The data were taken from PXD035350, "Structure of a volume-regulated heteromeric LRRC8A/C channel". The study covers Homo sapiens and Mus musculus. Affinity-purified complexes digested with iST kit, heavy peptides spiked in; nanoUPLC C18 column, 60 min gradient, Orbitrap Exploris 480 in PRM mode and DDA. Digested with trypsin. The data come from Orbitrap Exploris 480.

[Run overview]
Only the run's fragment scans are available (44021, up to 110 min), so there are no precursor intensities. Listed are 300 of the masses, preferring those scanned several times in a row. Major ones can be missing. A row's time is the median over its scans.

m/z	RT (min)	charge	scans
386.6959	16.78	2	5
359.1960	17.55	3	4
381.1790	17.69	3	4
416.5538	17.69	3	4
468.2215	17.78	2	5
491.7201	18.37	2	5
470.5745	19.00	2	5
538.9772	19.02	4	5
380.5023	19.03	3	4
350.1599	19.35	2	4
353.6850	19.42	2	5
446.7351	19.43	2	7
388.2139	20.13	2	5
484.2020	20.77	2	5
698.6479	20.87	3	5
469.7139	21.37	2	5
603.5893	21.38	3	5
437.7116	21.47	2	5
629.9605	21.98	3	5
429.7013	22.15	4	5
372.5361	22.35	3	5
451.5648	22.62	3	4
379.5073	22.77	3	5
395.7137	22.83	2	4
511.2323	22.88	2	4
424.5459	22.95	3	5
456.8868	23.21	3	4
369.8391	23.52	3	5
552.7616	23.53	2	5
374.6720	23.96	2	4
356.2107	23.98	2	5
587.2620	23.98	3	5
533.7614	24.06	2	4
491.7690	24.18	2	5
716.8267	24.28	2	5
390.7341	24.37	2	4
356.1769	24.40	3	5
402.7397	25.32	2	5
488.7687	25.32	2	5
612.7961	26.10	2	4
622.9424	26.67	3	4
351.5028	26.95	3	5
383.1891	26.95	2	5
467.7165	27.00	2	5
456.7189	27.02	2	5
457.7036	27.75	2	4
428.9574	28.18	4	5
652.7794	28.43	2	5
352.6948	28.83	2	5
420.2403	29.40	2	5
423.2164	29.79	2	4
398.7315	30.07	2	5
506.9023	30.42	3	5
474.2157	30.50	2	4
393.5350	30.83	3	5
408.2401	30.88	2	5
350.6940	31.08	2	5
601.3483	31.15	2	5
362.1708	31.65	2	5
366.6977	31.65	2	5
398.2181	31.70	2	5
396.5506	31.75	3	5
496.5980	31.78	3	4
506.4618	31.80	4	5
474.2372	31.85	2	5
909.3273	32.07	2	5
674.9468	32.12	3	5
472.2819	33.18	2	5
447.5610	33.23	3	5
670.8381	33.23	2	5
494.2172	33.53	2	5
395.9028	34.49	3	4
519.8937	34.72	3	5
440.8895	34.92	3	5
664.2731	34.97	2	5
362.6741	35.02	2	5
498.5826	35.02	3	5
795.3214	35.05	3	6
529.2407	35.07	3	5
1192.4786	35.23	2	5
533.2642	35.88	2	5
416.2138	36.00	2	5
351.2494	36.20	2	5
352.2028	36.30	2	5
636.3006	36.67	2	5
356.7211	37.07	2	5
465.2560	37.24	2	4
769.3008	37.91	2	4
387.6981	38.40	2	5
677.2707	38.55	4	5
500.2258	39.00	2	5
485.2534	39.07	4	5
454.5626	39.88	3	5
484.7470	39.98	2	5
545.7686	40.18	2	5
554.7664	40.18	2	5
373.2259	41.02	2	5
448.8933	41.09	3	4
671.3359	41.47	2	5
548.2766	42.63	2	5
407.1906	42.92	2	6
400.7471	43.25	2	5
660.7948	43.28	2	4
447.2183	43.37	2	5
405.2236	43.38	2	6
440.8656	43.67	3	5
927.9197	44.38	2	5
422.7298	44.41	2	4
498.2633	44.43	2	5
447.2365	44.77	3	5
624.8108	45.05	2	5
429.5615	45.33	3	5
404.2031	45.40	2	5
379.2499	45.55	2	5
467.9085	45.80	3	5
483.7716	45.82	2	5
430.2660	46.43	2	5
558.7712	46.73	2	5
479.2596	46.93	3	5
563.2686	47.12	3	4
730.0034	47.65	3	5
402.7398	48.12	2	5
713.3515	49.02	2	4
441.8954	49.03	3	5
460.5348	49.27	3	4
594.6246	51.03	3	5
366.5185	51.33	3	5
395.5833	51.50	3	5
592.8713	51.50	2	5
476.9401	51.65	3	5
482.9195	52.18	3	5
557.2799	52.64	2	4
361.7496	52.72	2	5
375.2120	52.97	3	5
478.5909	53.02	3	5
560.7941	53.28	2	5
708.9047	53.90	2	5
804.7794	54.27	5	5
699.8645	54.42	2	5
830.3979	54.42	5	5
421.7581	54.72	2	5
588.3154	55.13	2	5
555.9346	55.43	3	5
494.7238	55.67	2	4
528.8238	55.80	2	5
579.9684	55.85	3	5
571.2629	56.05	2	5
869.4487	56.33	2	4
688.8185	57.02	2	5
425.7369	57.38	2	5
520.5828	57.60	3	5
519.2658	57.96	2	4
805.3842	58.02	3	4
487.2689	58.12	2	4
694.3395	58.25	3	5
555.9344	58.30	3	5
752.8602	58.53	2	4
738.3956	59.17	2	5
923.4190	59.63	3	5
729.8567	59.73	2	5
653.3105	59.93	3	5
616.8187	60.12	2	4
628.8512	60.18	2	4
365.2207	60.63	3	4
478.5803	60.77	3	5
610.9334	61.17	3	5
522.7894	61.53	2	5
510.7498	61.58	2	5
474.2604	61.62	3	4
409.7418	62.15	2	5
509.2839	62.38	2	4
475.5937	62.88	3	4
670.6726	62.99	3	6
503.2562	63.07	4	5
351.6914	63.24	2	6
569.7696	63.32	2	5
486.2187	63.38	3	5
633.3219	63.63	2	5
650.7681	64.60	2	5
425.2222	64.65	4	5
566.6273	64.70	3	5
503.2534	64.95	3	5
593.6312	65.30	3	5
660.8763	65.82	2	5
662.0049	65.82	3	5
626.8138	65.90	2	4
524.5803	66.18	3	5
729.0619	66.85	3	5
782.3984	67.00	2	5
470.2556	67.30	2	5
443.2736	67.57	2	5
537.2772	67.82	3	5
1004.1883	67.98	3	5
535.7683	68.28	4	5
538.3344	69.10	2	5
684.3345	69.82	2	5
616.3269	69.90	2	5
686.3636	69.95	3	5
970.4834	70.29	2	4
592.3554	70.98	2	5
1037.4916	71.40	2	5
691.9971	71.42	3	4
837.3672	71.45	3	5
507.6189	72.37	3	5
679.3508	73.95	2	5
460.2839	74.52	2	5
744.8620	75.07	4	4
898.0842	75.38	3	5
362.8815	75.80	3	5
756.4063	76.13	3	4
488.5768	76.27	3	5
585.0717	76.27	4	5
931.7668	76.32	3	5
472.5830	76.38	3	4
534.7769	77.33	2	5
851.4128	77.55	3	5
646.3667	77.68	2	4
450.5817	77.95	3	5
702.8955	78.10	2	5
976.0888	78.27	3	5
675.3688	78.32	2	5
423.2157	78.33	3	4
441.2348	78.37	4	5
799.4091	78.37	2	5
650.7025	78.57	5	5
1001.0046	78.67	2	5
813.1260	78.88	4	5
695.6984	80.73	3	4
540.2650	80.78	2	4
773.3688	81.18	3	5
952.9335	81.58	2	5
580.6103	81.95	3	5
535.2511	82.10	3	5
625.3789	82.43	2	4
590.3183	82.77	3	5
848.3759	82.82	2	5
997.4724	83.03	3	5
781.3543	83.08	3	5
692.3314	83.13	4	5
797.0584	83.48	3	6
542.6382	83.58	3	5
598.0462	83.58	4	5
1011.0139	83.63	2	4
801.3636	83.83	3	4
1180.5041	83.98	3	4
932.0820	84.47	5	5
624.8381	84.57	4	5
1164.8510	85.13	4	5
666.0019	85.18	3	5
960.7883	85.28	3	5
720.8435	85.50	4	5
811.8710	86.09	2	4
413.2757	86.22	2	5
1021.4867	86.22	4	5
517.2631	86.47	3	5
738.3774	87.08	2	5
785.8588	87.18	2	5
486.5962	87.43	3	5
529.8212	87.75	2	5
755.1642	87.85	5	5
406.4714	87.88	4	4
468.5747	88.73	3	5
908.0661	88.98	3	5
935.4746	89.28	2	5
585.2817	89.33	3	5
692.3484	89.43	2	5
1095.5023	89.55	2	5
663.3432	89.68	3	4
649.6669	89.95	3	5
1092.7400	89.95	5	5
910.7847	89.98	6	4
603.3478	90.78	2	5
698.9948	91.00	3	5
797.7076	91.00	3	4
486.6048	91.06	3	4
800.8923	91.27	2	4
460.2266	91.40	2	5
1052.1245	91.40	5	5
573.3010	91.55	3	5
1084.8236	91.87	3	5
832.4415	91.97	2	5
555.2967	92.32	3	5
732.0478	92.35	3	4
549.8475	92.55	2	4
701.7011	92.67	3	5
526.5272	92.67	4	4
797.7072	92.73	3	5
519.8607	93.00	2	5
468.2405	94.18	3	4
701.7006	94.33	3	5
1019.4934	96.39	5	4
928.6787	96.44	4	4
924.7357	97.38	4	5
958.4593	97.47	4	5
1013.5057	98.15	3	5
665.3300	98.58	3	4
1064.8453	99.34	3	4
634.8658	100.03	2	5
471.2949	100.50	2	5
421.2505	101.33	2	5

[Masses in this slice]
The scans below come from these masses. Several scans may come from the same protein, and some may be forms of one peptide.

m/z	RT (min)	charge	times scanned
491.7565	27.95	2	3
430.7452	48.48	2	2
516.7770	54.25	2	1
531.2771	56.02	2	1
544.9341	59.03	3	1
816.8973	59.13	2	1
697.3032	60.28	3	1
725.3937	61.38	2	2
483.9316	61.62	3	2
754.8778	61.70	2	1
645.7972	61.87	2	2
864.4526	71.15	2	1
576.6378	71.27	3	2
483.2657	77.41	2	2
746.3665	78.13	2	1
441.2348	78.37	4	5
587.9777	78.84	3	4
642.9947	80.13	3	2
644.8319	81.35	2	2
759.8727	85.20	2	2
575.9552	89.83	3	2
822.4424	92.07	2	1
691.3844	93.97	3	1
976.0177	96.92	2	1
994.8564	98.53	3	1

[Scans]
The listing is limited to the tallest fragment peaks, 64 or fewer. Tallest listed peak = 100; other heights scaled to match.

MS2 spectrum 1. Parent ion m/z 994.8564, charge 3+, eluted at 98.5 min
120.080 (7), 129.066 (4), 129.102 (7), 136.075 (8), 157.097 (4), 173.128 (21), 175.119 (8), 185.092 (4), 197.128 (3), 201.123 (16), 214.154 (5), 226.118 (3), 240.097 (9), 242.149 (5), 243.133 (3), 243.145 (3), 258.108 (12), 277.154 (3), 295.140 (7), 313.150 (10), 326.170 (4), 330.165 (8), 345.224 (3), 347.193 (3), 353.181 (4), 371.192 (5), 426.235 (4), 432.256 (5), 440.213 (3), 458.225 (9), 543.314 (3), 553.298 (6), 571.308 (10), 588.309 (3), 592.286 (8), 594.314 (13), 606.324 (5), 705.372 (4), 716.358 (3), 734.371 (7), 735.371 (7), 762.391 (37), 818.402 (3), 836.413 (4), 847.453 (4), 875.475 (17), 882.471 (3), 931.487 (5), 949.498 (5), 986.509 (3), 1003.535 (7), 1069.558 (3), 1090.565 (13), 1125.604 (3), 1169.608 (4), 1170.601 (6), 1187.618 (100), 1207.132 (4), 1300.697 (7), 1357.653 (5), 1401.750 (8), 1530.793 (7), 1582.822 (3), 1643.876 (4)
Peptide matches:
#1 SLEQLYLSYNKLETLPSQLGLC(+57.02)SGLR	confident, 99%
Protein: Volume-regulated anion channel subunit LRRC8E (LRRC8E, Q6NSJ5)
Marked peaks:
ion	m/z
immonium Y	136.075
PS-CO internal	157.097
a2	173.128
y1	175.119
PS internal	185.092
b2	201.123
QL-CO internal	214.154
EQ-H2O internal	240.097
QL internal	242.149
LE internal	243.133
NK internal	243.145
EQ internal	258.108
LY internal	277.154
PSQ-H2O internal	295.140
PSQ internal	313.150
b3	330.165
y3	345.224
LEQ-H2O internal	353.181
LEQ internal	371.192
LPSQ internal	426.235
y4	432.256
b4-H2O	440.213
b4	458.225
a5	543.314
b5-H2O	553.298
b5	571.308
y5	592.286
y11^2	594.314
y6	705.372
b6-H2O	716.358
b6	734.371
y7	762.391
b7	847.453
y8	875.475
y9-NH3	986.509
y9	1003.535
y10	1090.565
y11-H2O	1169.608
y11-NH3	1170.601
y11	1187.618
y12	1300.697
y13	1401.750
y14	1530.793
y15	1643.876

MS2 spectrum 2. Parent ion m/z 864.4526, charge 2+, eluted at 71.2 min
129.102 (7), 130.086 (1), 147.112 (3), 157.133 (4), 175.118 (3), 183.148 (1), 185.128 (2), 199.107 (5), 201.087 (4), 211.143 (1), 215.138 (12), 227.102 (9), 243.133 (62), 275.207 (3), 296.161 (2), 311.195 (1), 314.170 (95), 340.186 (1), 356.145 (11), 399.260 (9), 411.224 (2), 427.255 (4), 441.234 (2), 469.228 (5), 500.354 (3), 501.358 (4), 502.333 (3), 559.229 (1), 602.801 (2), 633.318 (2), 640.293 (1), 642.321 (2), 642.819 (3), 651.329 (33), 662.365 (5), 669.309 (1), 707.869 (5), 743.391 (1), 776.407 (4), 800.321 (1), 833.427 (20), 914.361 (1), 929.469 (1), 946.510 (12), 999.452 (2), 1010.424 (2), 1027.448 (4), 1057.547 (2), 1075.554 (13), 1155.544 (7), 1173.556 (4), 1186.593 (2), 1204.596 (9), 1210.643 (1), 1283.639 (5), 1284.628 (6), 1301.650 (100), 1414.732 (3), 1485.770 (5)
Peptide matches:
#1 LEALPEELGNC(+57.02)GGLKK	confident, 99%
Protein: Volume-regulated anion channel subunit LRRC8E (LRRC8E, Q6NSJ5)
Marked peaks:
ion	m/z
y1-H2O	129.102
y1-NH3	130.086
y1	147.112
AL-CO internal	157.133
LP-CO internal	183.148
AL internal	185.128
PE-CO internal	199.107
EA internal	201.087
LP internal	211.143
a2	215.138
PE internal	227.102
b2	243.133
y2	275.207
b3-H2O	296.161
b3	314.170
LPE internal	340.186
PEE internal	356.145
a4	399.260
EALP internal	411.224
b4	427.255
LPEE internal	469.228
y5	502.333
y11^2	602.801
PEELGN internal	640.293
y12-H2O^2	642.321
y12-NH3^2	642.819
y12^2	651.329
y6	662.365
y13^2	707.869
y14^2	743.391
y7	776.407
y8	833.427
y9	946.510
y10-H2O	1057.547
y10	1075.554
y11-H2O	1186.593
y11	1204.596
y12-H2O	1283.639
y12-NH3	1284.628
y12	1301.650
y13	1414.732
y14	1485.770

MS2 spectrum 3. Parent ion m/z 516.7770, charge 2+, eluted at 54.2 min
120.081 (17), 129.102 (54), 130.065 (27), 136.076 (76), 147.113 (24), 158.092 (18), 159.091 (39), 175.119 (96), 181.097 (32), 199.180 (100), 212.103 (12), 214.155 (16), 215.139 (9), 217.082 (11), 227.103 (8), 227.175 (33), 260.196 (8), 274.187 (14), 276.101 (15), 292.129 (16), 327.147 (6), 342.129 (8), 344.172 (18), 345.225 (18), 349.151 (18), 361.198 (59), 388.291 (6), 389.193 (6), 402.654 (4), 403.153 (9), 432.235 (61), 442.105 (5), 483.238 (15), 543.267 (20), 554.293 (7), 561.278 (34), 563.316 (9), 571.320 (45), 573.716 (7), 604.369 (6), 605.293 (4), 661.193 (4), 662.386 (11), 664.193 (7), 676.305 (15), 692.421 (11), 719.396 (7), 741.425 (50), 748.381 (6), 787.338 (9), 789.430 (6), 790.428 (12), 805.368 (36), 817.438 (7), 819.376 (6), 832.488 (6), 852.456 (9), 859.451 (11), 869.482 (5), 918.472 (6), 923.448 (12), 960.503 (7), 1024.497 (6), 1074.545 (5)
Peptide matches:
#1 YQGLPAEVR	confident, 99%
Protein: Volume-regulated anion channel subunit LRRC8E (LRRC8E, Q6NSJ5)
Marked peaks:
ion	m/z
immonium Y	136.076
y1-NH3	158.092
y1	175.119
y2	274.187
b2	292.129
b3	349.151
y5-NH3	554.293
y5	571.320
y7	741.425
y8-NH3	852.456
y8	869.482

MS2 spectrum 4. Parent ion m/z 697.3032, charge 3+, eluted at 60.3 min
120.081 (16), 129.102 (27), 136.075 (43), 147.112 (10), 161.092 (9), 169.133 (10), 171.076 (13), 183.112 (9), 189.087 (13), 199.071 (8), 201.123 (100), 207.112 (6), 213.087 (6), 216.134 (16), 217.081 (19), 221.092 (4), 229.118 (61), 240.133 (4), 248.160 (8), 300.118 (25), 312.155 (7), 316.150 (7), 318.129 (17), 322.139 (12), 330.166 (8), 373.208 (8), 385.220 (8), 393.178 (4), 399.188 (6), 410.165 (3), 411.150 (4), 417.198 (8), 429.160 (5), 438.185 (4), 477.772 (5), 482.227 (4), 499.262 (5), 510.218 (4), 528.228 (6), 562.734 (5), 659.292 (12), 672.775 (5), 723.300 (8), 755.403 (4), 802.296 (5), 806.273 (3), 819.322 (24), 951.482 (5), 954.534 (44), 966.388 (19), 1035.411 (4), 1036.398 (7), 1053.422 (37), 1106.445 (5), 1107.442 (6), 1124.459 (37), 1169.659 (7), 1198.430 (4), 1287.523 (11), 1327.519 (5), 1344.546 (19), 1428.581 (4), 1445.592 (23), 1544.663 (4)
Peptide matches:
#1 VETSEVTGYASFC(+57.02)C(+57.02)NHTK	confident, 99%
Protein: Volume-regulated anion channel subunit LRRC8E (LRRC8E, Q6NSJ5)
Marked peaks:
ion	m/z
immonium F	120.081
y1-H2O	129.102
immonium Y	136.075
y1	147.112
TS-CO internal	161.092
TS-H2O internal	171.076
TS internal	189.087
SE-H2O internal	199.071
a2	201.123
SE internal	217.081
GY internal	221.092
b2	229.118
y2	248.160
ETS-H2O internal	300.118
b3-H2O	312.155
SEV internal	316.150
ETS internal	318.129
TGY internal	322.139
b3	330.166
y3	385.220
TGYA internal	393.178
b4-H2O	399.188
y6^2	410.165
b4	417.198
y4	499.262
b5-H2O	528.228
y9^2	562.734
y5	659.292
y11^2	672.775
y12^2	723.300
y6-NH3	802.296
y6	819.322
y7	966.388
y8-H2O	1035.411
y8-NH3	1036.398
y8	1053.422
y9-H2O	1106.445
y9-NH3	1107.442
y9	1124.459
y10	1287.523
y11-NH3	1327.519
y11	1344.546
y12	1445.592
y13	1544.663

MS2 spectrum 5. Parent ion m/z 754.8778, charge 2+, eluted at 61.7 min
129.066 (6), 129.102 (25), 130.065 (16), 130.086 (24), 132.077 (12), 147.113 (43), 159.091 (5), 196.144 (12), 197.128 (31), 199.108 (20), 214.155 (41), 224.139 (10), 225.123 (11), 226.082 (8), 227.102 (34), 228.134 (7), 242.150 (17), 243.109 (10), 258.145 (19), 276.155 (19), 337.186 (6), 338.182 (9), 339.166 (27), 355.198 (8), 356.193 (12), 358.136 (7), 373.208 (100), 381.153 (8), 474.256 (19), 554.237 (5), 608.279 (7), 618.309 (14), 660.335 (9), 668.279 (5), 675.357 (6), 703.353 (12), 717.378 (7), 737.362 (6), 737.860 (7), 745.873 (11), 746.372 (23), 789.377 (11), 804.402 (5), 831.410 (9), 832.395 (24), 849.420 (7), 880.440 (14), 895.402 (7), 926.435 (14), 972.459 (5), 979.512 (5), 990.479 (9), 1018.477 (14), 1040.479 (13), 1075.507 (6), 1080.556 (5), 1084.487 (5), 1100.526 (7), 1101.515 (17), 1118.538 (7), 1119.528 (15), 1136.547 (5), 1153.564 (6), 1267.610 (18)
Peptide matches:
#1 QLNLNHEWTPEK	confident, 99%
Protein: Volume-regulated anion channel subunit LRRC8E (LRRC8E, Q6NSJ5)
Marked peaks:
ion	m/z
y1-H2O	129.102
y1-NH3	130.086
y1	147.113
immonium W	159.091
TP internal	199.108
a2	214.155
b2-H2O	224.139
b2-NH3	225.123
PE internal	227.102
LN internal	228.134
b2	242.150
y2-H2O	258.145
y2	276.155
b3-H2O	338.182
b3-NH3	339.166
y3-H2O	355.198
b3	356.193
y3	373.208
NHE internal	381.153
y4	474.256
HEWT internal	554.237
y5	660.335
b6-NH3	703.353
p-H2O^2	745.873
p-NH3^2	746.372
y6	789.377
b7-H2O	831.410
b7-NH3	832.395
b7	849.420
y7	926.435
b8-NH3	1018.477
y8	1040.479
b9-H2O	1118.538
b9-NH3	1119.528
b9	1136.547
y9	1153.564
y10	1267.610
Another precursor seems to contribute: NQDATVYVGGLDEK (2+), giving b2 243.109, b3 358.136, y6 618.309, y7 717.378, y8 880.440, y9 979.512, y10 1080.556

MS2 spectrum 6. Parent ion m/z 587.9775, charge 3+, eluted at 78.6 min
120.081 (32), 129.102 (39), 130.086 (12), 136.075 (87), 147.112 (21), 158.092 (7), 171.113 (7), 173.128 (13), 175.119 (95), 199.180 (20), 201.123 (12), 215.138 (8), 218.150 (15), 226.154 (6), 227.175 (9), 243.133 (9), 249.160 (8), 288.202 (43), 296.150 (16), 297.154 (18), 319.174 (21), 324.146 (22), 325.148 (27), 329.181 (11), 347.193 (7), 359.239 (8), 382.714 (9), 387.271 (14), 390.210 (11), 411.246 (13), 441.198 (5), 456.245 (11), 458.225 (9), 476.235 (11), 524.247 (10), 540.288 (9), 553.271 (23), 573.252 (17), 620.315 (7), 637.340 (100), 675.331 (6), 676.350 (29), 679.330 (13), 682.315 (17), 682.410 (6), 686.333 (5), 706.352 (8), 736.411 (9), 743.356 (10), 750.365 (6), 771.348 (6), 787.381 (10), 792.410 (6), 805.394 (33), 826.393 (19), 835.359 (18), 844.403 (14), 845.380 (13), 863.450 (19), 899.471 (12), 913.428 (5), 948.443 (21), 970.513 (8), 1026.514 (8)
Peptide matches:
#1 LWHNQIAYVPEHVR	confident, 99%
Protein: Volume-regulated anion channel subunit LRRC8E (LRRC8E, Q6NSJ5)
Marked peaks:
ion	m/z
immonium Y	136.075
y1-NH3	158.092
y1	175.119
y5^2	319.174
y3	411.246
y4	540.288
y5-NH3	620.315
y5	637.340
b5	679.330
y6	736.411
b6	792.410
b7	863.450
y7	899.471
y8	970.513
b8	1026.514
Another precursor seems to contribute: KVDDDLGTIESLEEAK (3+), giving y1 147.112, y2 218.150, y3 347.193, b4 458.225, y4 476.235, b5 573.252, y6 676.350, b6 686.333, b7 743.356, y7 805.394, b8 844.403

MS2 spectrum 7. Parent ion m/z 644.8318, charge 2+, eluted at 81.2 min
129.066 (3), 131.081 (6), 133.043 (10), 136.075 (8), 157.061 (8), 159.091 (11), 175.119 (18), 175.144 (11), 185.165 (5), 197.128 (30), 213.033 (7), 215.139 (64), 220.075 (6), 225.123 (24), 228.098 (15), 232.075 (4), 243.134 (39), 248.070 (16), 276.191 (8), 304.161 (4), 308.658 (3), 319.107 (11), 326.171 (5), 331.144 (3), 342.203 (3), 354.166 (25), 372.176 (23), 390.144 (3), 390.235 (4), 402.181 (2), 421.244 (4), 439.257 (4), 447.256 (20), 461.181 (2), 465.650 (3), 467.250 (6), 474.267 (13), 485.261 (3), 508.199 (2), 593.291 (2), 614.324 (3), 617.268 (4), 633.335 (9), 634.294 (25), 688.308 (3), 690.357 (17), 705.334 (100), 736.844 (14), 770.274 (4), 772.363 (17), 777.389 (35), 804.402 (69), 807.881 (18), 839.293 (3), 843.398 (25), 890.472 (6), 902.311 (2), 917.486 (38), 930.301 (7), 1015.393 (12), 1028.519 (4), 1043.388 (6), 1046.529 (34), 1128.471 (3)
Peptide matches:
#1 ELELVAC(+57.02)GLER	confident, 99%
Protein: Volume-regulated anion channel subunit LRRC8E (LRRC8E, Q6NSJ5)
Marked peaks:
ion	m/z
immonium C(cam)	133.043
y1	175.119
a2	215.139
b2-H2O	225.123
AC(+57.02) internal	232.075
b2	243.134
y2	304.161
VAC(+57.02) internal	331.144
ELV internal	342.203
b3-H2O	354.166
b3	372.176
AC(+57.02)GL internal	402.181
b4-H2O	467.250
y4	474.267
b4	485.261
y5-NH3	617.268
y5	634.294
y6-NH3	688.308
y6	705.334
y7	804.402
y8	917.486
y9-H2O	1028.519
y9	1046.529

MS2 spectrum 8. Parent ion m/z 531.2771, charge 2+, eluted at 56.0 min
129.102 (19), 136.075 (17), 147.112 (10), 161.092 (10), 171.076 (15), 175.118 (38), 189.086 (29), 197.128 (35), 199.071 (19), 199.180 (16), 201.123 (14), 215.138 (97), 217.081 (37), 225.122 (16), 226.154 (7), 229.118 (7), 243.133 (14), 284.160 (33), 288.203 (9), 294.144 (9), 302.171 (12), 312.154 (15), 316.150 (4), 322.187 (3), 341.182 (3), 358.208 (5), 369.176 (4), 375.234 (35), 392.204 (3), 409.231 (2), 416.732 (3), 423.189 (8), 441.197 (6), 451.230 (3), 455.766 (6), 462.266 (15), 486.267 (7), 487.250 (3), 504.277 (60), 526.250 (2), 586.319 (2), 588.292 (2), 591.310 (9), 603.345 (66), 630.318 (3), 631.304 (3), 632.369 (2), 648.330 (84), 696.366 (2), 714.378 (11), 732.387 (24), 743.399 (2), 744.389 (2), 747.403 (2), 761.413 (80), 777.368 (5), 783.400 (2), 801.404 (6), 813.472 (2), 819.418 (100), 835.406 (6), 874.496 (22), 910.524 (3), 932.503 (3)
Peptide matches:
#1 ELSEVESLR	confident, 99%
Protein: Volume-regulated anion channel subunit LRRC8E (LRRC8E, Q6NSJ5)
Marked peaks:
ion	m/z
y1	175.118
SE-CO internal	189.086
SE-H2O internal	199.071
LS internal	201.123
a2	215.138
SE internal	217.081
b2-H2O	225.122
EV internal	229.118
b2	243.133
y2	288.203
a3	302.171
b3-H2O	312.154
SEV internal	316.150
y3-NH3	358.208
y3	375.234
b4-H2O	441.197
y4-H2O	486.267
y4-NH3	487.250
y4	504.277
y5-NH3	586.319
y5	603.345
y6-H2O	714.378
y6	732.387
y7-H2O	801.404
y7	819.418
y8	932.503

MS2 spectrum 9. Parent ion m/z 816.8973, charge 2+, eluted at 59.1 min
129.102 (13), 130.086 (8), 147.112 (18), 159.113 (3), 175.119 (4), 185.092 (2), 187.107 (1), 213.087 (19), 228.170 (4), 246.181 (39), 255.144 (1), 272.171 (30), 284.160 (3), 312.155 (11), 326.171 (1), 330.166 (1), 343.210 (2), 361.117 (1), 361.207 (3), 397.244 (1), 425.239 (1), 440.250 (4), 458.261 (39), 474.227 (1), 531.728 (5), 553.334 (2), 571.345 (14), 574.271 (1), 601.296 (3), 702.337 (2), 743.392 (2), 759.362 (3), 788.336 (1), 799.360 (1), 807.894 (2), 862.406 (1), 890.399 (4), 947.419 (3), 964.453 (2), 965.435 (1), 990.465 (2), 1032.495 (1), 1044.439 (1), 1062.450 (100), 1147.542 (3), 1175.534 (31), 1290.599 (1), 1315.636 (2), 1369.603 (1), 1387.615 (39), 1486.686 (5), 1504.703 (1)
Peptide matches:
#1 SVREETGMGDIPDVK	confident, 99%
Protein: Volume-regulated anion channel subunit LRRC8E (LRRC8E, Q6NSJ5)
Marked peaks:
ion	m/z
y1-H2O	129.102
y1-NH3	130.086
y1	147.112
a2	159.113
PD-CO internal	185.092
b2	187.107
PD internal	213.087
y2-H2O	228.170
y2	246.181
PDV internal	312.155
DIP internal	326.171
b3	343.210
GMGD internal	361.117
y3	361.207
IPDV internal	425.239
y4-H2O	440.250
y4	458.261
b10^2	531.728
y5-H2O	553.334
y5	571.345
b5	601.296
b6	702.337
y7	743.392
b7	759.362
p-H2O^2	807.894
a8	862.406
b8	890.399
b9	947.419
y10	1032.495
b10-H2O	1044.439
b10	1062.450
a11	1147.542
b11	1175.534
b13-H2O	1369.603
b13	1387.615
b14	1486.686

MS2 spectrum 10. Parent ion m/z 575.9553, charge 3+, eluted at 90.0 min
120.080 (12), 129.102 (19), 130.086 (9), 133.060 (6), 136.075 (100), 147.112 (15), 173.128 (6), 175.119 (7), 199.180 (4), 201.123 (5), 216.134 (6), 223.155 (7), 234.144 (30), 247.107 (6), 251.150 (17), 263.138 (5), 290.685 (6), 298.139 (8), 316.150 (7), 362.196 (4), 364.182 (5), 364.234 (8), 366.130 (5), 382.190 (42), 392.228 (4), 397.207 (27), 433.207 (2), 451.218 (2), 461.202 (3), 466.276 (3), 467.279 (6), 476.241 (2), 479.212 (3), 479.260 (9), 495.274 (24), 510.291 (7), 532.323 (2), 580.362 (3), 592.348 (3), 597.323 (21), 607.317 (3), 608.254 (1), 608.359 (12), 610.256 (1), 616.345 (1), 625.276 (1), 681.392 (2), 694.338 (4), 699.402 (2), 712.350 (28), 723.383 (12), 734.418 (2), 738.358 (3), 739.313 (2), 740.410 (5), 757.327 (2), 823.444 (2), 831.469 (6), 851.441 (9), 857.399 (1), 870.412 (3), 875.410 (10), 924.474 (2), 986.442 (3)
Peptide matches:
#1 MLHLIDQYDSLYSK	confident, 99%
Protein: Volume-regulated anion channel subunit LRRC8E (LRRC8E, Q6NSJ5)
Marked peaks:
ion	m/z
y1-H2O	129.102
y1-NH3	130.086
immonium Y	136.075
y1	147.112
SL-CO internal	173.128
SL internal	201.123
y2-H2O	216.134
LH-CO internal	223.155
y2	234.144
LH internal	251.150
DSL-H2O internal	298.139
DSL internal	316.150
b6^2	362.196
b3-H2O	364.182
LHL internal	364.234
YDS internal	366.130
b3	382.190
y3	397.207
SLYS internal	451.218
a4	467.279
YDSL internal	479.212
HLID internal	479.260
b4	495.274
y4	510.291
a5	580.362
y5	597.323
b5	608.359
y6-H2O	694.338
y6	712.350
b6	723.383
a7	823.444
b7	851.441
y7-H2O	857.399
y7	875.410
y8-NH3	986.442

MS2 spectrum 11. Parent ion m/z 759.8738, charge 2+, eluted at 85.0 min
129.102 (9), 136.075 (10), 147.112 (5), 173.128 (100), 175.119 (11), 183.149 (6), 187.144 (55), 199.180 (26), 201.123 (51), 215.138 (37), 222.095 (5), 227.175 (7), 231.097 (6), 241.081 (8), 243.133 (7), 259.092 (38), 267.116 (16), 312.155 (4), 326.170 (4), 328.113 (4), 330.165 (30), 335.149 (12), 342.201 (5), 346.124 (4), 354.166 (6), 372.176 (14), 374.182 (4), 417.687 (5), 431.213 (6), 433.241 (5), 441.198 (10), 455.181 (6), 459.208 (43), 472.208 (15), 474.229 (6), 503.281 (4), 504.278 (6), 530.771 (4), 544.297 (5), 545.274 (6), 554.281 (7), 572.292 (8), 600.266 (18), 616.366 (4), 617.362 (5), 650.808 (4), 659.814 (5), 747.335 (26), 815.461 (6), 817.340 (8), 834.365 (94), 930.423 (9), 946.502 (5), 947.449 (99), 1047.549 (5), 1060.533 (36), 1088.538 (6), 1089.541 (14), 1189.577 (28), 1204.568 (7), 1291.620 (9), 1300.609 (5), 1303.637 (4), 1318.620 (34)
Peptide matches:
#1 SIEEILSFQHC(+57.02)R	confident, 99%
Protein: Volume-regulated anion channel subunit LRRC8E (LRRC8E, Q6NSJ5)
Marked peaks:
ion	m/z
a2	173.128
y1	175.119
IL-CO internal	199.180
b2	201.123
IL internal	227.175
EE-CO internal	231.097
EE-H2O internal	241.081
IE internal	243.133
EE internal	259.092
b3-H2O	312.155
b3	330.165
y2	335.149
IEE-H2O internal	354.166
IEE internal	372.176
y6^2	417.687
a4	431.213
b4-H2O	441.198
y3-NH3	455.181
b4	459.208
y3	472.208
y7^2	474.229
y8^2	530.771
a5	544.297
b5-H2O	554.281
b5	572.292
y4	600.266
y10-H2O^2	650.808
y10^2	659.814
y5	747.335
y6-NH3	817.340
y6	834.365
y7-NH3	930.423
y7	947.449
y8	1060.533
y9	1189.577
y10-H2O	1300.609
y10	1318.620
Another precursor seems to contribute: TLVDPENMLATANK (2+), giving y1 147.112, b2 215.138, y4 433.241, y5 504.278, y6 617.362, y10 1088.538

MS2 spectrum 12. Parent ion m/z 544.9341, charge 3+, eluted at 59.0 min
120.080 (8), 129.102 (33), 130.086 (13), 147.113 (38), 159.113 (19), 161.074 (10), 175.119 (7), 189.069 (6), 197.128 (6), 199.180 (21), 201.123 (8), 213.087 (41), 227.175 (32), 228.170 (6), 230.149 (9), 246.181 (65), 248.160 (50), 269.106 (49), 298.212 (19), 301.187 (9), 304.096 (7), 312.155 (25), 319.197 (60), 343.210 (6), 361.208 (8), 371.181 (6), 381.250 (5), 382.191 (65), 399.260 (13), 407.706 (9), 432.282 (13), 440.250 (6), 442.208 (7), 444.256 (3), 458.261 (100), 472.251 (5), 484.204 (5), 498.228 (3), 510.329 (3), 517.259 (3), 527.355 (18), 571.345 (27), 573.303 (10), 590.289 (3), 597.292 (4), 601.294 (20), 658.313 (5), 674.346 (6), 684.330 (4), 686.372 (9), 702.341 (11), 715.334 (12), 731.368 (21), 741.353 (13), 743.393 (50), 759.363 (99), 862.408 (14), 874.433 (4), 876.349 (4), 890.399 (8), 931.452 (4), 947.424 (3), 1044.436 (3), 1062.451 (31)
The same neutral mass as scan 9, at another charge and at about the same time. Recurring here: scan 9's b9, b10, y1, y2, y3, y4, y5 and y7.
Peptide matches:
#1 SVREETGMGDIPDVK	confident, 99%
Protein: Volume-regulated anion channel subunit LRRC8E (LRRC8E, Q6NSJ5)
Marked peaks:
ion	m/z
y1-H2O	129.102
y1-NH3	130.086
y1	147.113
a2	159.113
GM-CO internal	161.074
GM internal	189.069
PD internal	213.087
y2-H2O	228.170
y2	246.181
MGD internal	304.096
PDV internal	312.155
b3	343.210
y3	361.208
b7-H2O^2	371.181
y4-H2O	440.250
a4	444.256
y4	458.261
b4	472.251
y5	571.345
b5	601.294
a6	674.346
b6-H2O	684.330
y6	686.372
b6	702.341
y13-NH3^2	715.334
a7	731.368
b7-H2O	741.353
y7	743.393
b7	759.363
a8	862.408
y8	874.433
b8	890.399
y9	931.452
b9	947.424
b10-H2O	1044.436
b10	1062.451

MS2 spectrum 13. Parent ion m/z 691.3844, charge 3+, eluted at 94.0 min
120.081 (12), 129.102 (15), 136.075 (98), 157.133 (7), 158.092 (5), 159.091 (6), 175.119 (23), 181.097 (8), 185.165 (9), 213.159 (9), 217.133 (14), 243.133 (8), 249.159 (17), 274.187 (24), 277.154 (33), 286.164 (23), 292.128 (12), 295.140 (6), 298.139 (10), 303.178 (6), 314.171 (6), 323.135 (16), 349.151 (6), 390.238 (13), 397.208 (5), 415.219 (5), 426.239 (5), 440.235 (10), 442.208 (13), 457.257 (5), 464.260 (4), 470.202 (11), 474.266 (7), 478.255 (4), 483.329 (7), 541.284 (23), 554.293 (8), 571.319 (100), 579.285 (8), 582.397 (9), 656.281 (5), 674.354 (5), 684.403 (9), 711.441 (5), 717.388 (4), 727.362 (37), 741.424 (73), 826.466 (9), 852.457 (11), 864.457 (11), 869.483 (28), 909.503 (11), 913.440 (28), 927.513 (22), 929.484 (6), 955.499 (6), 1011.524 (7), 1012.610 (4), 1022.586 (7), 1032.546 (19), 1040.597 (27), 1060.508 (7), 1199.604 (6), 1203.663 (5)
Relative to scan 3, this peptide measures about 1039.59 Da heavier. The peaks in common include that scan's y1, y2, y5, y7 and y8.
Peptide matches:
#1 KAGLLVEDTLYQGLPAEVR	confident, 99%
Protein: Volume-regulated anion channel subunit LRRC8E (LRRC8E, Q6NSJ5)
Marked peaks:
ion	m/z
b3-H2O^2	120.081
immonium Y	136.075
y1-NH3	158.092
y1	175.119
LV-CO internal	185.165
LV internal	213.159
y2	274.187
y5-H2O^2	277.154
y5^2	286.164
YQ internal	292.128
PAE internal	298.139
YQG internal	349.151
PAEV internal	397.208
y8-H2O^2	426.239
b9^2	464.260
y4	474.266
b5	483.329
y5-NH3	554.293
y5	571.319
b6	582.397
y6	684.403
b7	711.441
y7	741.424
b8	826.466
y8-NH3	852.457
y8	869.483
b9-H2O	909.503
b9	927.513
b10-H2O	1022.586
y9	1032.546
b10	1040.597
b11	1203.663

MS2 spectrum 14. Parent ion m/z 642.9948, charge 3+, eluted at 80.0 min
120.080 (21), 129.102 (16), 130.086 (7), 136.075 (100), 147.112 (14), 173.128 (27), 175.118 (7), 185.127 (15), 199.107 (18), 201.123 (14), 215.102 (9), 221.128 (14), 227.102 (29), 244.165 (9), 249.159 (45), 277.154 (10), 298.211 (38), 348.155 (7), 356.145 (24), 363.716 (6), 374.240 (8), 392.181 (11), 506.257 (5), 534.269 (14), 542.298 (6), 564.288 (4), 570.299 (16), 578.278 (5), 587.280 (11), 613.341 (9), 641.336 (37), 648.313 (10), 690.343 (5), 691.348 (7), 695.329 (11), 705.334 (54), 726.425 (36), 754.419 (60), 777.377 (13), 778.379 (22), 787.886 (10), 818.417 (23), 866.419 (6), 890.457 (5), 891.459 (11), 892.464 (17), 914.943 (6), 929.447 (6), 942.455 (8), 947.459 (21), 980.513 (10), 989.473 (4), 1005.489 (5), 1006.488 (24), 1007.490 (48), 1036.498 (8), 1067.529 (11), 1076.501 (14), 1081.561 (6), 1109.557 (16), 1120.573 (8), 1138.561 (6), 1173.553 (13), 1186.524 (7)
Peptide matches:
#1 GNRLEALPEELGNC(+57.02)GGLK	confident, 99%
Protein: Volume-regulated anion channel subunit LRRC8E (LRRC8E, Q6NSJ5)
Marked peaks:
ion	m/z
y1-H2O	129.102
y1-NH3	130.086
y1	147.112
PEE internal	356.145
y4	374.240
y5	534.269
b5	570.299
y11-H2O^2	578.278
y11^2	587.280
a6	613.341
b6	641.336
y6	648.313
y7	705.334
a7	726.425
b7	754.419
b14^2	777.377
y8	818.417
y9-H2O	929.447
y9	947.459
b9	980.513
y10	1076.501
a10	1081.561
b10	1109.557
y11	1173.553

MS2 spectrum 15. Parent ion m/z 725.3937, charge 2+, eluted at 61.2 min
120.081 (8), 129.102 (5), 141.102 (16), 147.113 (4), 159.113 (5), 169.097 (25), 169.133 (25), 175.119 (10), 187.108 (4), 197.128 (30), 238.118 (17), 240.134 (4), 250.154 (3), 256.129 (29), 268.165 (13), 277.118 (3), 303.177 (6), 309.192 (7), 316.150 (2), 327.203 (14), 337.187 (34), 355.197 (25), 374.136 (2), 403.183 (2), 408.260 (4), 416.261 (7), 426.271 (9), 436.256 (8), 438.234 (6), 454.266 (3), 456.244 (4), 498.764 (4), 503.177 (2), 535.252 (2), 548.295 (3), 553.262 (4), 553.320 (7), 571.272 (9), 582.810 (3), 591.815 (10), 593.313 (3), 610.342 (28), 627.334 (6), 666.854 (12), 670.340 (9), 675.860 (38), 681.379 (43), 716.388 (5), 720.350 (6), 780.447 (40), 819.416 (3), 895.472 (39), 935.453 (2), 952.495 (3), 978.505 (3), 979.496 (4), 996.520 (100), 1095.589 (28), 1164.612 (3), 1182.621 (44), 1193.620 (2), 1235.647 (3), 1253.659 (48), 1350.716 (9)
Peptide matches:
#1 VPASVTDVAGHLQR	confident, 99%
Protein: Volume-regulated anion channel subunit LRRC8E (LRRC8E, Q6NSJ5)
Marked peaks:
ion	m/z
PA-CO internal	141.102
SV-CO internal	159.113
PA internal	169.097
a2	169.133
y1	175.119
SV internal	187.108
b2	197.128
PAS-H2O internal	238.118
b3-H2O	250.154
PAS internal	256.129
b3	268.165
y2	303.177
VTD internal	316.150
a4	327.203
b4-H2O	337.187
b4	355.197
SVTD internal	403.183
y3	416.261
a5	426.271
b5-H2O	436.256
b5	454.266
PASVT internal	456.244
y9^2	498.764
y10^2	548.295
y4	553.320
PASVTD internal	571.272
y11-H2O^2	582.810
y11^2	591.815
y5-NH3	593.313
y5	610.342
y12^2	627.334
y13-H2O^2	666.854
b7	670.340
y13^2	675.860
y6	681.379
p-H2O^2	716.388
y7	780.447
y8	895.472
y9-H2O	978.505
y9-NH3	979.496
y9	996.520
y10	1095.589
y11-H2O	1164.612
y11	1182.621
y12-H2O	1235.647
y12	1253.659
y13	1350.716

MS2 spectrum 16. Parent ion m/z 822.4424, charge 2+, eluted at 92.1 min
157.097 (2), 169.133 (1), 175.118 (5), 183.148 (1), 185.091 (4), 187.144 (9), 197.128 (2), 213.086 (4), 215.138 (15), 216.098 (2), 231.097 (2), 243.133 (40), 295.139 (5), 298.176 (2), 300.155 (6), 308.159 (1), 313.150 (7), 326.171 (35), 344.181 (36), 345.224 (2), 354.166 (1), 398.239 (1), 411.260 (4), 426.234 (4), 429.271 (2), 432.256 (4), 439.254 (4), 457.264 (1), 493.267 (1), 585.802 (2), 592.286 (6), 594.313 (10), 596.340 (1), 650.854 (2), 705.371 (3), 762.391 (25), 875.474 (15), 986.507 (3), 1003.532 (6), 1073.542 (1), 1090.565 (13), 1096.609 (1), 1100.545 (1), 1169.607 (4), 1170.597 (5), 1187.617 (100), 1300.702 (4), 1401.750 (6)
Relative to scan 1, this peptide measures about 1338.68 Da lighter. Shared peaks include scan 1's y7, y8, y9, y10, y11, y11^2, y12 and y13.
Peptide matches:
#1 LETLPSQLGLC(+57.02)SGLR	confident, 99%
Protein: Volume-regulated anion channel subunit LRRC8E (LRRC8E, Q6NSJ5)
Marked peaks:
ion	m/z
PS-CO internal	157.097
y1	175.118
PS internal	185.091
ET-H2O internal	213.086
a2	215.138
SQ internal	216.098
ET internal	231.097
b2	243.133
PSQ-H2O internal	295.139
LPS internal	298.176
PSQ internal	313.150
b3-H2O	326.171
b3	344.181
y3	345.224
LPSQ internal	426.234
a4	429.271
y4	432.256
b4-H2O	439.254
b4	457.264
y9-H2O^2	493.267
y11-NH3^2	585.802
y5	592.286
y11^2	594.313
PSQLGL internal	596.340
y12^2	650.854
y6	705.371
y7	762.391
y8	875.474
y9-NH3	986.507
y9	1003.532
y10-NH3	1073.542
y10	1090.565
y11-H2O	1169.607
y11-NH3	1170.597
y11	1187.617
y12	1300.702
y13	1401.750

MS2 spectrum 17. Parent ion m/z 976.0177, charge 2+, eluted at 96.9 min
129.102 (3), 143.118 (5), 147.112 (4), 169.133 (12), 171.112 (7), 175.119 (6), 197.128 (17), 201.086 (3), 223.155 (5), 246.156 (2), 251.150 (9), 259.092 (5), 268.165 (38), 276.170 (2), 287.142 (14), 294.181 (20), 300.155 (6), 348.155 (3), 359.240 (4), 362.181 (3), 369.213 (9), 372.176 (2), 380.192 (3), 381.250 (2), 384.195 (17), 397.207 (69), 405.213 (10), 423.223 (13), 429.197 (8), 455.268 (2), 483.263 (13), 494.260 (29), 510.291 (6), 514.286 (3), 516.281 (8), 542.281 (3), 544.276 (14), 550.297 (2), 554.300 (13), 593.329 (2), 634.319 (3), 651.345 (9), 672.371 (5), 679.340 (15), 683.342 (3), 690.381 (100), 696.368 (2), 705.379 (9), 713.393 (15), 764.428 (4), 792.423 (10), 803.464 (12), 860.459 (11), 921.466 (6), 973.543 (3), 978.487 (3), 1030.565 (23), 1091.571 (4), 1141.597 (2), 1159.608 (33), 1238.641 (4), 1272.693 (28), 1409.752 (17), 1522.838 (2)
Peptide matches:
#1 GLEELHLEGLFPQELAR	confident, 99%
Protein: Volume-regulated anion channel subunit LRRC8E (LRRC8E, Q6NSJ5)
Marked peaks:
ion	m/z
a2	143.118
b2	171.112
y1	175.119
y2	246.156
b3	300.155
y3	359.240
ELH-H2O internal	362.181
LEE internal	372.176
ELH internal	380.192
b4	429.197
a5	514.286
b5	542.281
a6	651.345
b6	679.340
y6-NH3	696.368
y12^2	705.379
y6	713.393
a7	764.428
b7	792.423
y7	860.459
b8	921.466
y8	973.543
b9	978.487
y9	1030.565
b10	1091.571
y10-H2O	1141.597
y10	1159.608
b11	1238.641
y11	1272.693
y12	1409.752
y13	1522.838

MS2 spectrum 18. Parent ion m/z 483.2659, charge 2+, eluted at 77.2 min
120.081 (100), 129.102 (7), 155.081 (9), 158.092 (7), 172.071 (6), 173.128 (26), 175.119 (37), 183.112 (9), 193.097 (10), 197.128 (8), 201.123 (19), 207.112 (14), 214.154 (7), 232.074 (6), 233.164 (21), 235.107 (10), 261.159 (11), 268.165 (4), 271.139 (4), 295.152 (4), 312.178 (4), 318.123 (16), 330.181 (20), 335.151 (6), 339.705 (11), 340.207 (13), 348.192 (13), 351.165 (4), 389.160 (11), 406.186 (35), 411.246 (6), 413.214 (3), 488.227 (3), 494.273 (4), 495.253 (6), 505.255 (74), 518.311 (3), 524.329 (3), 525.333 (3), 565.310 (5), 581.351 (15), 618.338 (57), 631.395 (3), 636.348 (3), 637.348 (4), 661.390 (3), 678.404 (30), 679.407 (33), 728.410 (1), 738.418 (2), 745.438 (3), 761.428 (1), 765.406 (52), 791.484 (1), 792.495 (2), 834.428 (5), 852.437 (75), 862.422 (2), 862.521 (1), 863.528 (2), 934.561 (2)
Peptide matches:
#1 ISFLVAC(+57.02)R	confident, 99%
Protein: Volume-regulated anion channel subunit LRRC8E (LRRC8E, Q6NSJ5)
Marked peaks:
ion	m/z
immonium F	120.081
y1-NH3	158.092
a2	173.128
y1	175.119
b2-H2O	183.112
b2	201.123
SF-CO internal	207.112
AC(+57.02) internal	232.074
FL-CO internal	233.164
SF internal	235.107
FL internal	261.159
y2-NH3	318.123
b3-H2O	330.181
y2	335.151
b3	348.192
y3-NH3	389.160
y3	406.186
y4-NH3	488.227
y4	505.255
y5	618.338
y6	765.406
y7-H2O	834.428
y7	852.437

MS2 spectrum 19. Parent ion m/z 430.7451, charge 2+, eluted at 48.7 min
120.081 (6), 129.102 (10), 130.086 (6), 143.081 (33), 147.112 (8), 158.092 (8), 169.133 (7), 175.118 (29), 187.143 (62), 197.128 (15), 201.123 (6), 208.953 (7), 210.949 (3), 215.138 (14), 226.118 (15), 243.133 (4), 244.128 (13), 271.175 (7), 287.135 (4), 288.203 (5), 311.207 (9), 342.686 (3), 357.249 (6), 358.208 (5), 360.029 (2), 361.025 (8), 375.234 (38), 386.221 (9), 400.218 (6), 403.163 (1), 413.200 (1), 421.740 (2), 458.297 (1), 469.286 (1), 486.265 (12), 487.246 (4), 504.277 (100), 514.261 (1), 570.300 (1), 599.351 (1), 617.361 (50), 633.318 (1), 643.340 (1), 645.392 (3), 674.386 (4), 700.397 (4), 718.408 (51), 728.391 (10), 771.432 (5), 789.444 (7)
Peptide matches:
#1 AATLESLR	confident, 99%
Protein: Volume-regulated anion channel subunit LRRC8E (LRRC8E, Q6NSJ5)
Marked peaks:
ion	m/z
b2	143.081
y1-NH3	158.092
y1	175.118
TL-CO internal	187.143
TL-H2O internal	197.128
SL internal	201.123
TL internal	215.138
b3-H2O	226.118
LE internal	243.133
b3	244.128
y2-NH3	271.175
y2	288.203
y3-NH3	358.208
y3	375.234
y7-H2O^2	386.221
p-H2O^2	421.740
y4-H2O	486.265
y4-NH3	487.246
y4	504.277
y5-H2O	599.351
y5	617.361
y6-H2O	700.397
y6	718.408
y7-H2O	771.432
y7	789.444

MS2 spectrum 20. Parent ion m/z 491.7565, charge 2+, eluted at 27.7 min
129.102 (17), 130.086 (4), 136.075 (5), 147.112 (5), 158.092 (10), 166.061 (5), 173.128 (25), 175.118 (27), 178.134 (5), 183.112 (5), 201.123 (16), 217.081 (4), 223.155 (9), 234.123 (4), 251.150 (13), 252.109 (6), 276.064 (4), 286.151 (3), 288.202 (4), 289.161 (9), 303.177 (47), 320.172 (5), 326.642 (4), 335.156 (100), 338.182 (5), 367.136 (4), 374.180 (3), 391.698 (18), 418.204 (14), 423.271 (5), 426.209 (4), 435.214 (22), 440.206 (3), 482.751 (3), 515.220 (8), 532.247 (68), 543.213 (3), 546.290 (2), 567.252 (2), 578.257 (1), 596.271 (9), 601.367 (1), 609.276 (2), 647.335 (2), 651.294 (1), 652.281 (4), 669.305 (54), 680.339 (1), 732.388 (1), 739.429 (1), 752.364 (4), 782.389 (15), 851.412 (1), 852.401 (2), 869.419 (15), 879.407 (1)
Peptide matches:
#1 LSLHNDGAR	confident, 99%
Protein: Volume-regulated anion channel subunit LRRC8E (LRRC8E, Q6NSJ5)
Marked peaks:
ion	m/z
y1-NH3	158.092
a2	173.128
y1	175.118
b2-H2O	183.112
b2	201.123
LH-CO internal	223.155
LH internal	251.150
HN internal	252.109
y3-NH3	286.151
y3	303.177
SLH-H2O internal	320.172
y6-NH3^2	326.642
y6^2	335.156
SLH internal	338.182
HND internal	367.136
y7^2	391.698
y4	418.204
y8-H2O^2	426.209
y8^2	435.214
p-H2O^2	482.751
y5-NH3	515.220
y5	532.247
y6-H2O	651.294
y6-NH3	652.281
y6	669.305
b6	680.339
y7	782.389
y8-H2O	851.412
y8-NH3	852.401
y8	869.419

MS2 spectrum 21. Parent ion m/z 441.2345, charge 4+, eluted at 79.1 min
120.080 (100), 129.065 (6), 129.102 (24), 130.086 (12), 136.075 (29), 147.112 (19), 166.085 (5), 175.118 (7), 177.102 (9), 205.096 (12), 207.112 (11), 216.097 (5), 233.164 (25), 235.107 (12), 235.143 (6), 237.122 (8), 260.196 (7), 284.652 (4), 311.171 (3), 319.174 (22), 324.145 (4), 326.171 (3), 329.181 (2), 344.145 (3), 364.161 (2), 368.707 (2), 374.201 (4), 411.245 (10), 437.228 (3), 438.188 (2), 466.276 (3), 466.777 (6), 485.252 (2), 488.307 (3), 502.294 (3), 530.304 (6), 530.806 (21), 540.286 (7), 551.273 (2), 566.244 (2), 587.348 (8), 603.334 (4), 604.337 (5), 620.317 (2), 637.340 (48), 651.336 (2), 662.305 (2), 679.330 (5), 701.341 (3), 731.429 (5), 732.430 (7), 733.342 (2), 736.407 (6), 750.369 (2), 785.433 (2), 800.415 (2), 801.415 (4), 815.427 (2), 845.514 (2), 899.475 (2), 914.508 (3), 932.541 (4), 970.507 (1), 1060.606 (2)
The same neutral mass as scan 6, in a different charge state and at about the same time. Recurring here: scan 6's y1, y3, y4, y5, y5^2, y6, y7 and y8.
Peptide matches:
#1 LWHNQIAYVPEHVR	confident, 99%
Protein: Volume-regulated anion channel subunit LRRC8E (LRRC8E, Q6NSJ5)
Marked peaks:
ion	m/z
immonium Y	136.075
y1	175.118
y5^2	319.174
VPE internal	326.171
PEH internal	364.161
y6^2	368.707
y3	411.245
b3	437.228
WHN internal	438.188
y4	540.286
b4	551.273
WHNQ internal	566.244
y5-NH3	620.317
y5	637.340
a5	651.336
b5-NH3	662.305
b5	679.330
y6	736.407
y7	899.475
y8	970.507

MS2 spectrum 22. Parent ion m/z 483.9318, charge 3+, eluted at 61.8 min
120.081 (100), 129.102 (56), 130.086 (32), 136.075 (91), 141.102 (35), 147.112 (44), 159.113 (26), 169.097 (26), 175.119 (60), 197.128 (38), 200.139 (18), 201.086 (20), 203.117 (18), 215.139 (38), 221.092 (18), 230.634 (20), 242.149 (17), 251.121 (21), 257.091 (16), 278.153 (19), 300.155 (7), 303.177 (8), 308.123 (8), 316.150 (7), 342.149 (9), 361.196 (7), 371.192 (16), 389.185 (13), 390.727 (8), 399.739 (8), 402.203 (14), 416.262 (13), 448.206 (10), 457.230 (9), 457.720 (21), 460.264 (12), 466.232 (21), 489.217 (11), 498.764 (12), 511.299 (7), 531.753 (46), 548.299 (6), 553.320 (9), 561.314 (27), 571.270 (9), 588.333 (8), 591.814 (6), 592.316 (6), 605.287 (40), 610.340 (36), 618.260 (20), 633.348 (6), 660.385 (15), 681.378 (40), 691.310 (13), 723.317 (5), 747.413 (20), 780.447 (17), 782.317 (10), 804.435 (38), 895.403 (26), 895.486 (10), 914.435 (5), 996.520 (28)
Same neutral mass as scan 15, in a different charge state. Recurring here: that scan's y4, y5, y6, y7, y9, y9^2, y10^2 and y11^2.
Peptide matches:
#1 VPASVTDVAGHLQR	confident, 99%
Protein: Volume-regulated anion channel subunit LRRC8E (LRRC8E, Q6NSJ5)
Marked peaks:
ion	m/z
y1	175.119
b2	197.128
y2	303.177
VTD internal	316.150
y7^2	390.727
y3	416.262
y9^2	498.764
y10^2	548.299
y4	553.320
PASVTD internal	571.270
y11^2	591.814
y11^2 13C	592.316
y5	610.340
y6	681.378
y7	780.447
y9	996.520
Another precursor seems to contribute: YGSVTVWR (2+), giving b2 221.092, b3 308.123, y2 361.196, y3 460.264, y4 561.314, y5 660.385, y6 747.413, y7 804.435

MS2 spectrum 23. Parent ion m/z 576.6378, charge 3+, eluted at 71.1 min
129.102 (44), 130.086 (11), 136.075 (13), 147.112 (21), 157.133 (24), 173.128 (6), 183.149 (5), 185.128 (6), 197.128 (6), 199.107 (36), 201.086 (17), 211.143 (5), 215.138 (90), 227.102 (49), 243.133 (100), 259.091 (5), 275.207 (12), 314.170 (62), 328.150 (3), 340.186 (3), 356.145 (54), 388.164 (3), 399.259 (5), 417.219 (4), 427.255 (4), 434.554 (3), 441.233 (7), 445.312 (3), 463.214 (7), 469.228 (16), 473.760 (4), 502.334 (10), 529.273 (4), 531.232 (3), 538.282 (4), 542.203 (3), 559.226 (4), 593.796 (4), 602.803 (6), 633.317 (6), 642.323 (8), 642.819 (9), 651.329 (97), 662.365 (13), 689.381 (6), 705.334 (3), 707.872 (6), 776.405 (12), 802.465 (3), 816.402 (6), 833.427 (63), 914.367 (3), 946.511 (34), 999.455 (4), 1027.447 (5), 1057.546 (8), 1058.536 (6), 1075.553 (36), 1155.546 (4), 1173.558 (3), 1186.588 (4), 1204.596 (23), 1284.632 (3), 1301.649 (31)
Same neutral mass as scan 2, at another charge and at about the same time. Recurring here: that scan's y8, y9, y10, y11, y11^2, y12, y12^2 and y13^2.
Peptide matches:
#1 LEALPEELGNC(+57.02)GGLKK	confident, 99%
Protein: Volume-regulated anion channel subunit LRRC8E (LRRC8E, Q6NSJ5)
Marked peaks:
ion	m/z
y1-H2O	129.102
y1-NH3	130.086
y1	147.112
AL-CO internal	157.133
LP-CO internal	183.149
AL internal	185.128
PE-CO internal	199.107
EA internal	201.086
LP internal	211.143
a2	215.138
PE internal	227.102
b2	243.133
EE internal	259.091
y2	275.207
b3	314.170
LPE internal	340.186
PEE internal	356.145
C(+57.02)GGL internal	388.164
a4	399.259
y8^2	417.219
b4	427.255
y4	445.312
LPEE internal	469.228
y9^2	473.760
y5	502.334
y10-H2O^2	529.273
y10^2	538.282
y11-H2O^2	593.796
y11^2	602.803
y12-H2O^2	642.323
y12-NH3^2	642.819
y12^2	651.329
y6	662.365
y13^2	707.872
y7	776.405
y8-NH3	816.402
y8	833.427
y9	946.511
y10-H2O	1057.546
y10-NH3	1058.536
y10	1075.553
y11-H2O	1186.588
y11	1204.596
y12-NH3	1284.632
y12	1301.649

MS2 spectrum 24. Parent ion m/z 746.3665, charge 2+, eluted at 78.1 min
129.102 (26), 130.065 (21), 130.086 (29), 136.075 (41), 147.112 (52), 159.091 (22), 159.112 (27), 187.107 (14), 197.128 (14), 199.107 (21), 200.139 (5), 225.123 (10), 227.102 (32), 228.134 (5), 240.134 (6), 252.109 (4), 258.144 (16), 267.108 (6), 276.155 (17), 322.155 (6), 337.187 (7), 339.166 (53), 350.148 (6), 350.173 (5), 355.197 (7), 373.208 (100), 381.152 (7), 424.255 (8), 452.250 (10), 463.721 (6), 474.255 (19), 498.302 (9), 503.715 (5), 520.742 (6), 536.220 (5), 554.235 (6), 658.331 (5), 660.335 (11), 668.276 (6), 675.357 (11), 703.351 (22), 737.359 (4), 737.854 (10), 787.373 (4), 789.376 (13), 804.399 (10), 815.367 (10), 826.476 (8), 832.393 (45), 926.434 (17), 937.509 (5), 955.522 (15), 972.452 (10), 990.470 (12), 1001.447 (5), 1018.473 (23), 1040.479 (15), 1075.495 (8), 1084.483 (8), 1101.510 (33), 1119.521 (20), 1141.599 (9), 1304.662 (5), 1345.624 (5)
Relative to scan 5, this peptide measures about 17.02 Da lighter. Recurring here: that scan's y1, y2, y3, y4, y5, y6, y7 and y8. Moved by the same mass: that scan's b2 to 225.123, b3 to 339.166, b7 to 832.393, b9 to 1119.521.
Peptide matches:
#1 (-17.03)-QLNLNHEWTPEK	confident, 99%
Protein: Volume-regulated anion channel subunit LRRC8E (LRRC8E, Q6NSJ5)
Marked peaks:
ion	m/z
y1-H2O	129.102
y1-NH3	130.086
y1	147.112
immonium W	159.091
a2	197.128
TP internal	199.107
LN-CO internal	200.139
b2	225.123
PE internal	227.102
LN internal	228.134
NH internal	252.109
y2-H2O	258.144
HE internal	267.108
y2	276.155
b3	339.166
y3-H2O	355.197
y3	373.208
NHE internal	381.152
a4	424.255
b4	452.250
y7^2	463.721
y4	474.255
y8^2	520.742
HEWT internal	554.235
y5	660.335
a6	675.357
b6	703.351
p-H2O^2	737.359
p-NH3^2	737.854
y6	789.376
a7	804.399
b7-NH3	815.367
b7	832.393
y7	926.434
b8-NH3	1001.447
b8	1018.473
y8	1040.479
b9-H2O	1101.510
b9	1119.521
b11	1345.624
Another precursor seems to contribute: SVYWENTLHTLK (2+), giving b2 187.107, b3 350.173, y4 498.302, y7 826.476, y8 955.522, y9 1141.599, y10 1304.662

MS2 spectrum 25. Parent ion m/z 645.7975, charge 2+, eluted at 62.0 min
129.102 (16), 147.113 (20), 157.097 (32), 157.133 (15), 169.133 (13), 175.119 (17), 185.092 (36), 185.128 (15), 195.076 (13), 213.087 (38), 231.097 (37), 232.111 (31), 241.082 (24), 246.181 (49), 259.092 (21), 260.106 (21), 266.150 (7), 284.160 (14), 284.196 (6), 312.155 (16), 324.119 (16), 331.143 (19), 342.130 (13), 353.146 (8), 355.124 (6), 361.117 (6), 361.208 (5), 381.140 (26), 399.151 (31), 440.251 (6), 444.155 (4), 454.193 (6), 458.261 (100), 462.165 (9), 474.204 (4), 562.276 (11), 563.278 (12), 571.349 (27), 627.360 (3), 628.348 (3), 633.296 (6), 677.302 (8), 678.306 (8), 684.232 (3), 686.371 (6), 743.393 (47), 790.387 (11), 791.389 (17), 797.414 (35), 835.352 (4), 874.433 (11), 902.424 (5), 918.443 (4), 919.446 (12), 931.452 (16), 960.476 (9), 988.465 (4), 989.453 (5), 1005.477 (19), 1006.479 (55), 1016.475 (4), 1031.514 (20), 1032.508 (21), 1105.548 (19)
Relative to scan 9, the neutral mass is about 342.20 Da lighter. Recurring here: scan 9's y1, y2, y3, y4, y5, y7 and y10. Shifted by that mass: that scan's b5 to 259.092 (b2 here).
Peptide matches:
#1 EETGMGDIPDVK	confident, 99%
Protein: Volume-regulated anion channel subunit LRRC8E (LRRC8E, Q6NSJ5)
Marked peaks:
ion	m/z
y1-H2O	129.102
y1	147.113
a2	231.097
b2-H2O	241.082
y2	246.181
b2	259.092
PDV internal	312.155
b3-H2O	342.130
GMGD internal	361.117
y3	361.208
b4-H2O	399.151
y4-H2O	440.251
y4	458.261
y5	571.349
y6	686.371
y7	743.393
y8	874.433
y9	931.452
y10	1032.508
Another precursor seems to contribute: SPVSQLDC(+57.02)LNR (2+), giving y1 175.119, b2 185.092, b3 284.160, y4 562.276, y5 677.302, y6 790.387, y7 918.443, y8 1005.477

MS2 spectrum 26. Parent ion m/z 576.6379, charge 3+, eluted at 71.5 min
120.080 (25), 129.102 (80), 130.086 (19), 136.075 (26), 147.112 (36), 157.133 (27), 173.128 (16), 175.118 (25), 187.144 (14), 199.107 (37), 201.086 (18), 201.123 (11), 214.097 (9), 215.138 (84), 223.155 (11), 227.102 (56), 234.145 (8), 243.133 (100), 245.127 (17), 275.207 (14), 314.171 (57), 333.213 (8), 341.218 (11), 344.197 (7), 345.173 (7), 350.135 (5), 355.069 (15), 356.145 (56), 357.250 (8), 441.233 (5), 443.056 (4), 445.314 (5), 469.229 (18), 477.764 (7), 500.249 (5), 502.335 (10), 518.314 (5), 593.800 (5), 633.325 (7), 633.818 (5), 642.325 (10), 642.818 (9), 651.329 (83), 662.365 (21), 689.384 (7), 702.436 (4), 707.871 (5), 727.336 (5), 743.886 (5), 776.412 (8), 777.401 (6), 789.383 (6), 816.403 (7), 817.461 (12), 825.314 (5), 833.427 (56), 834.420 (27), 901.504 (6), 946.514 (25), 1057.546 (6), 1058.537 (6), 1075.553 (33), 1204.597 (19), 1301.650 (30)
The same precursor as scan 23 and at about the same time. Recurring here: scan 23's y7, y8, y9, y10, y11, y12, y12^2 and y13^2.
Peptide matches:
#1 LEALPEELGNC(+57.02)GGLKK	confident, 99%
Protein: Volume-regulated anion channel subunit LRRC8E (LRRC8E, Q6NSJ5)
Marked peaks:
ion	m/z
y1-H2O	129.102
y1-NH3	130.086
y1	147.112
PE-CO internal	199.107
EA internal	201.086
a2	215.138
PE internal	227.102
b2	243.133
y2	275.207
b3	314.171
PEE internal	356.145
y4	445.314
LPEE internal	469.229
y5	502.335
y11-H2O^2	593.800
y12-H2O^2	642.325
y12-NH3^2	642.818
y12^2	651.329
y6	662.365
y13^2	707.871
y7	776.412
y8-NH3	816.403
y8	833.427
y9	946.514
y10-H2O	1057.546
y10-NH3	1058.537
y10	1075.553
y11	1204.597
y12	1301.650

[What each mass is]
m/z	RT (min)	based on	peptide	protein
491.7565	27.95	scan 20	LSLHNDGAR	LRRC8E
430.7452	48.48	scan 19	AATLESLR	LRRC8E
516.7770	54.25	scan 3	YQGLPAEVR	LRRC8E
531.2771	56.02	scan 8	ELSEVESLR	LRRC8E
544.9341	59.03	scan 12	SVREETGMGDIPDVK	LRRC8E
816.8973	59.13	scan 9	SVREETGMGDIPDVK	LRRC8E
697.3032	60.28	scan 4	VETSEVTGYASFC(+57.02)C(+57.02)NHTK	LRRC8E
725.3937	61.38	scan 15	VPASVTDVAGHLQR	LRRC8E
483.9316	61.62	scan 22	VPASVTDVAGHLQR	LRRC8E
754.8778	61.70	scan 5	QLNLNHEWTPEK	LRRC8E
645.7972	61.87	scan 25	EETGMGDIPDVK	LRRC8E
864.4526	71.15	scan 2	LEALPEELGNC(+57.02)GGLKK	LRRC8E
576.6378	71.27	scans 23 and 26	LEALPEELGNC(+57.02)GGLKK	LRRC8E
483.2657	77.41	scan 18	ISFLVAC(+57.02)R	LRRC8E
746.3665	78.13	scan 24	(-17.03)-QLNLNHEWTPEK	LRRC8E
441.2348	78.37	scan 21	LWHNQIAYVPEHVR	LRRC8E
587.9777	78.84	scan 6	LWHNQIAYVPEHVR	LRRC8E
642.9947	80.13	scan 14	GNRLEALPEELGNC(+57.02)GGLK	LRRC8E
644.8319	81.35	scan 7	ELELVAC(+57.02)GLER	LRRC8E
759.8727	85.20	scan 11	SIEEILSFQHC(+57.02)R	LRRC8E
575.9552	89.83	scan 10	MLHLIDQYDSLYSK	LRRC8E
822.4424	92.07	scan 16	LETLPSQLGLC(+57.02)SGLR	LRRC8E
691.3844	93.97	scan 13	KAGLLVEDTLYQGLPAEVR	LRRC8E
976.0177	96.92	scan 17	GLEELHLEGLFPQELAR	LRRC8E
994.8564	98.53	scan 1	SLEQLYLSYNKLETLPSQLGLC(+57.02)SGLR	LRRC8E

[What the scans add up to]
- Scans 1, 2, 3, 4, 5, 6, 7, 8, 9, 10, 11, 12, 13, 14, 15, 16, 17, 18, 19, 20, 21, 22, 23, 24, 25 and 26: 20 peptides of Volume-regulated anion channel subunit LRRC8E (LRRC8E, Q6NSJ5). These scans cover residues 280-305, 346-360, 366-379, 395-406, 435-443, 508-532, 549-571, 586-596, 619-630, 637-650, 654-679 and 754-790 of its 796 residues.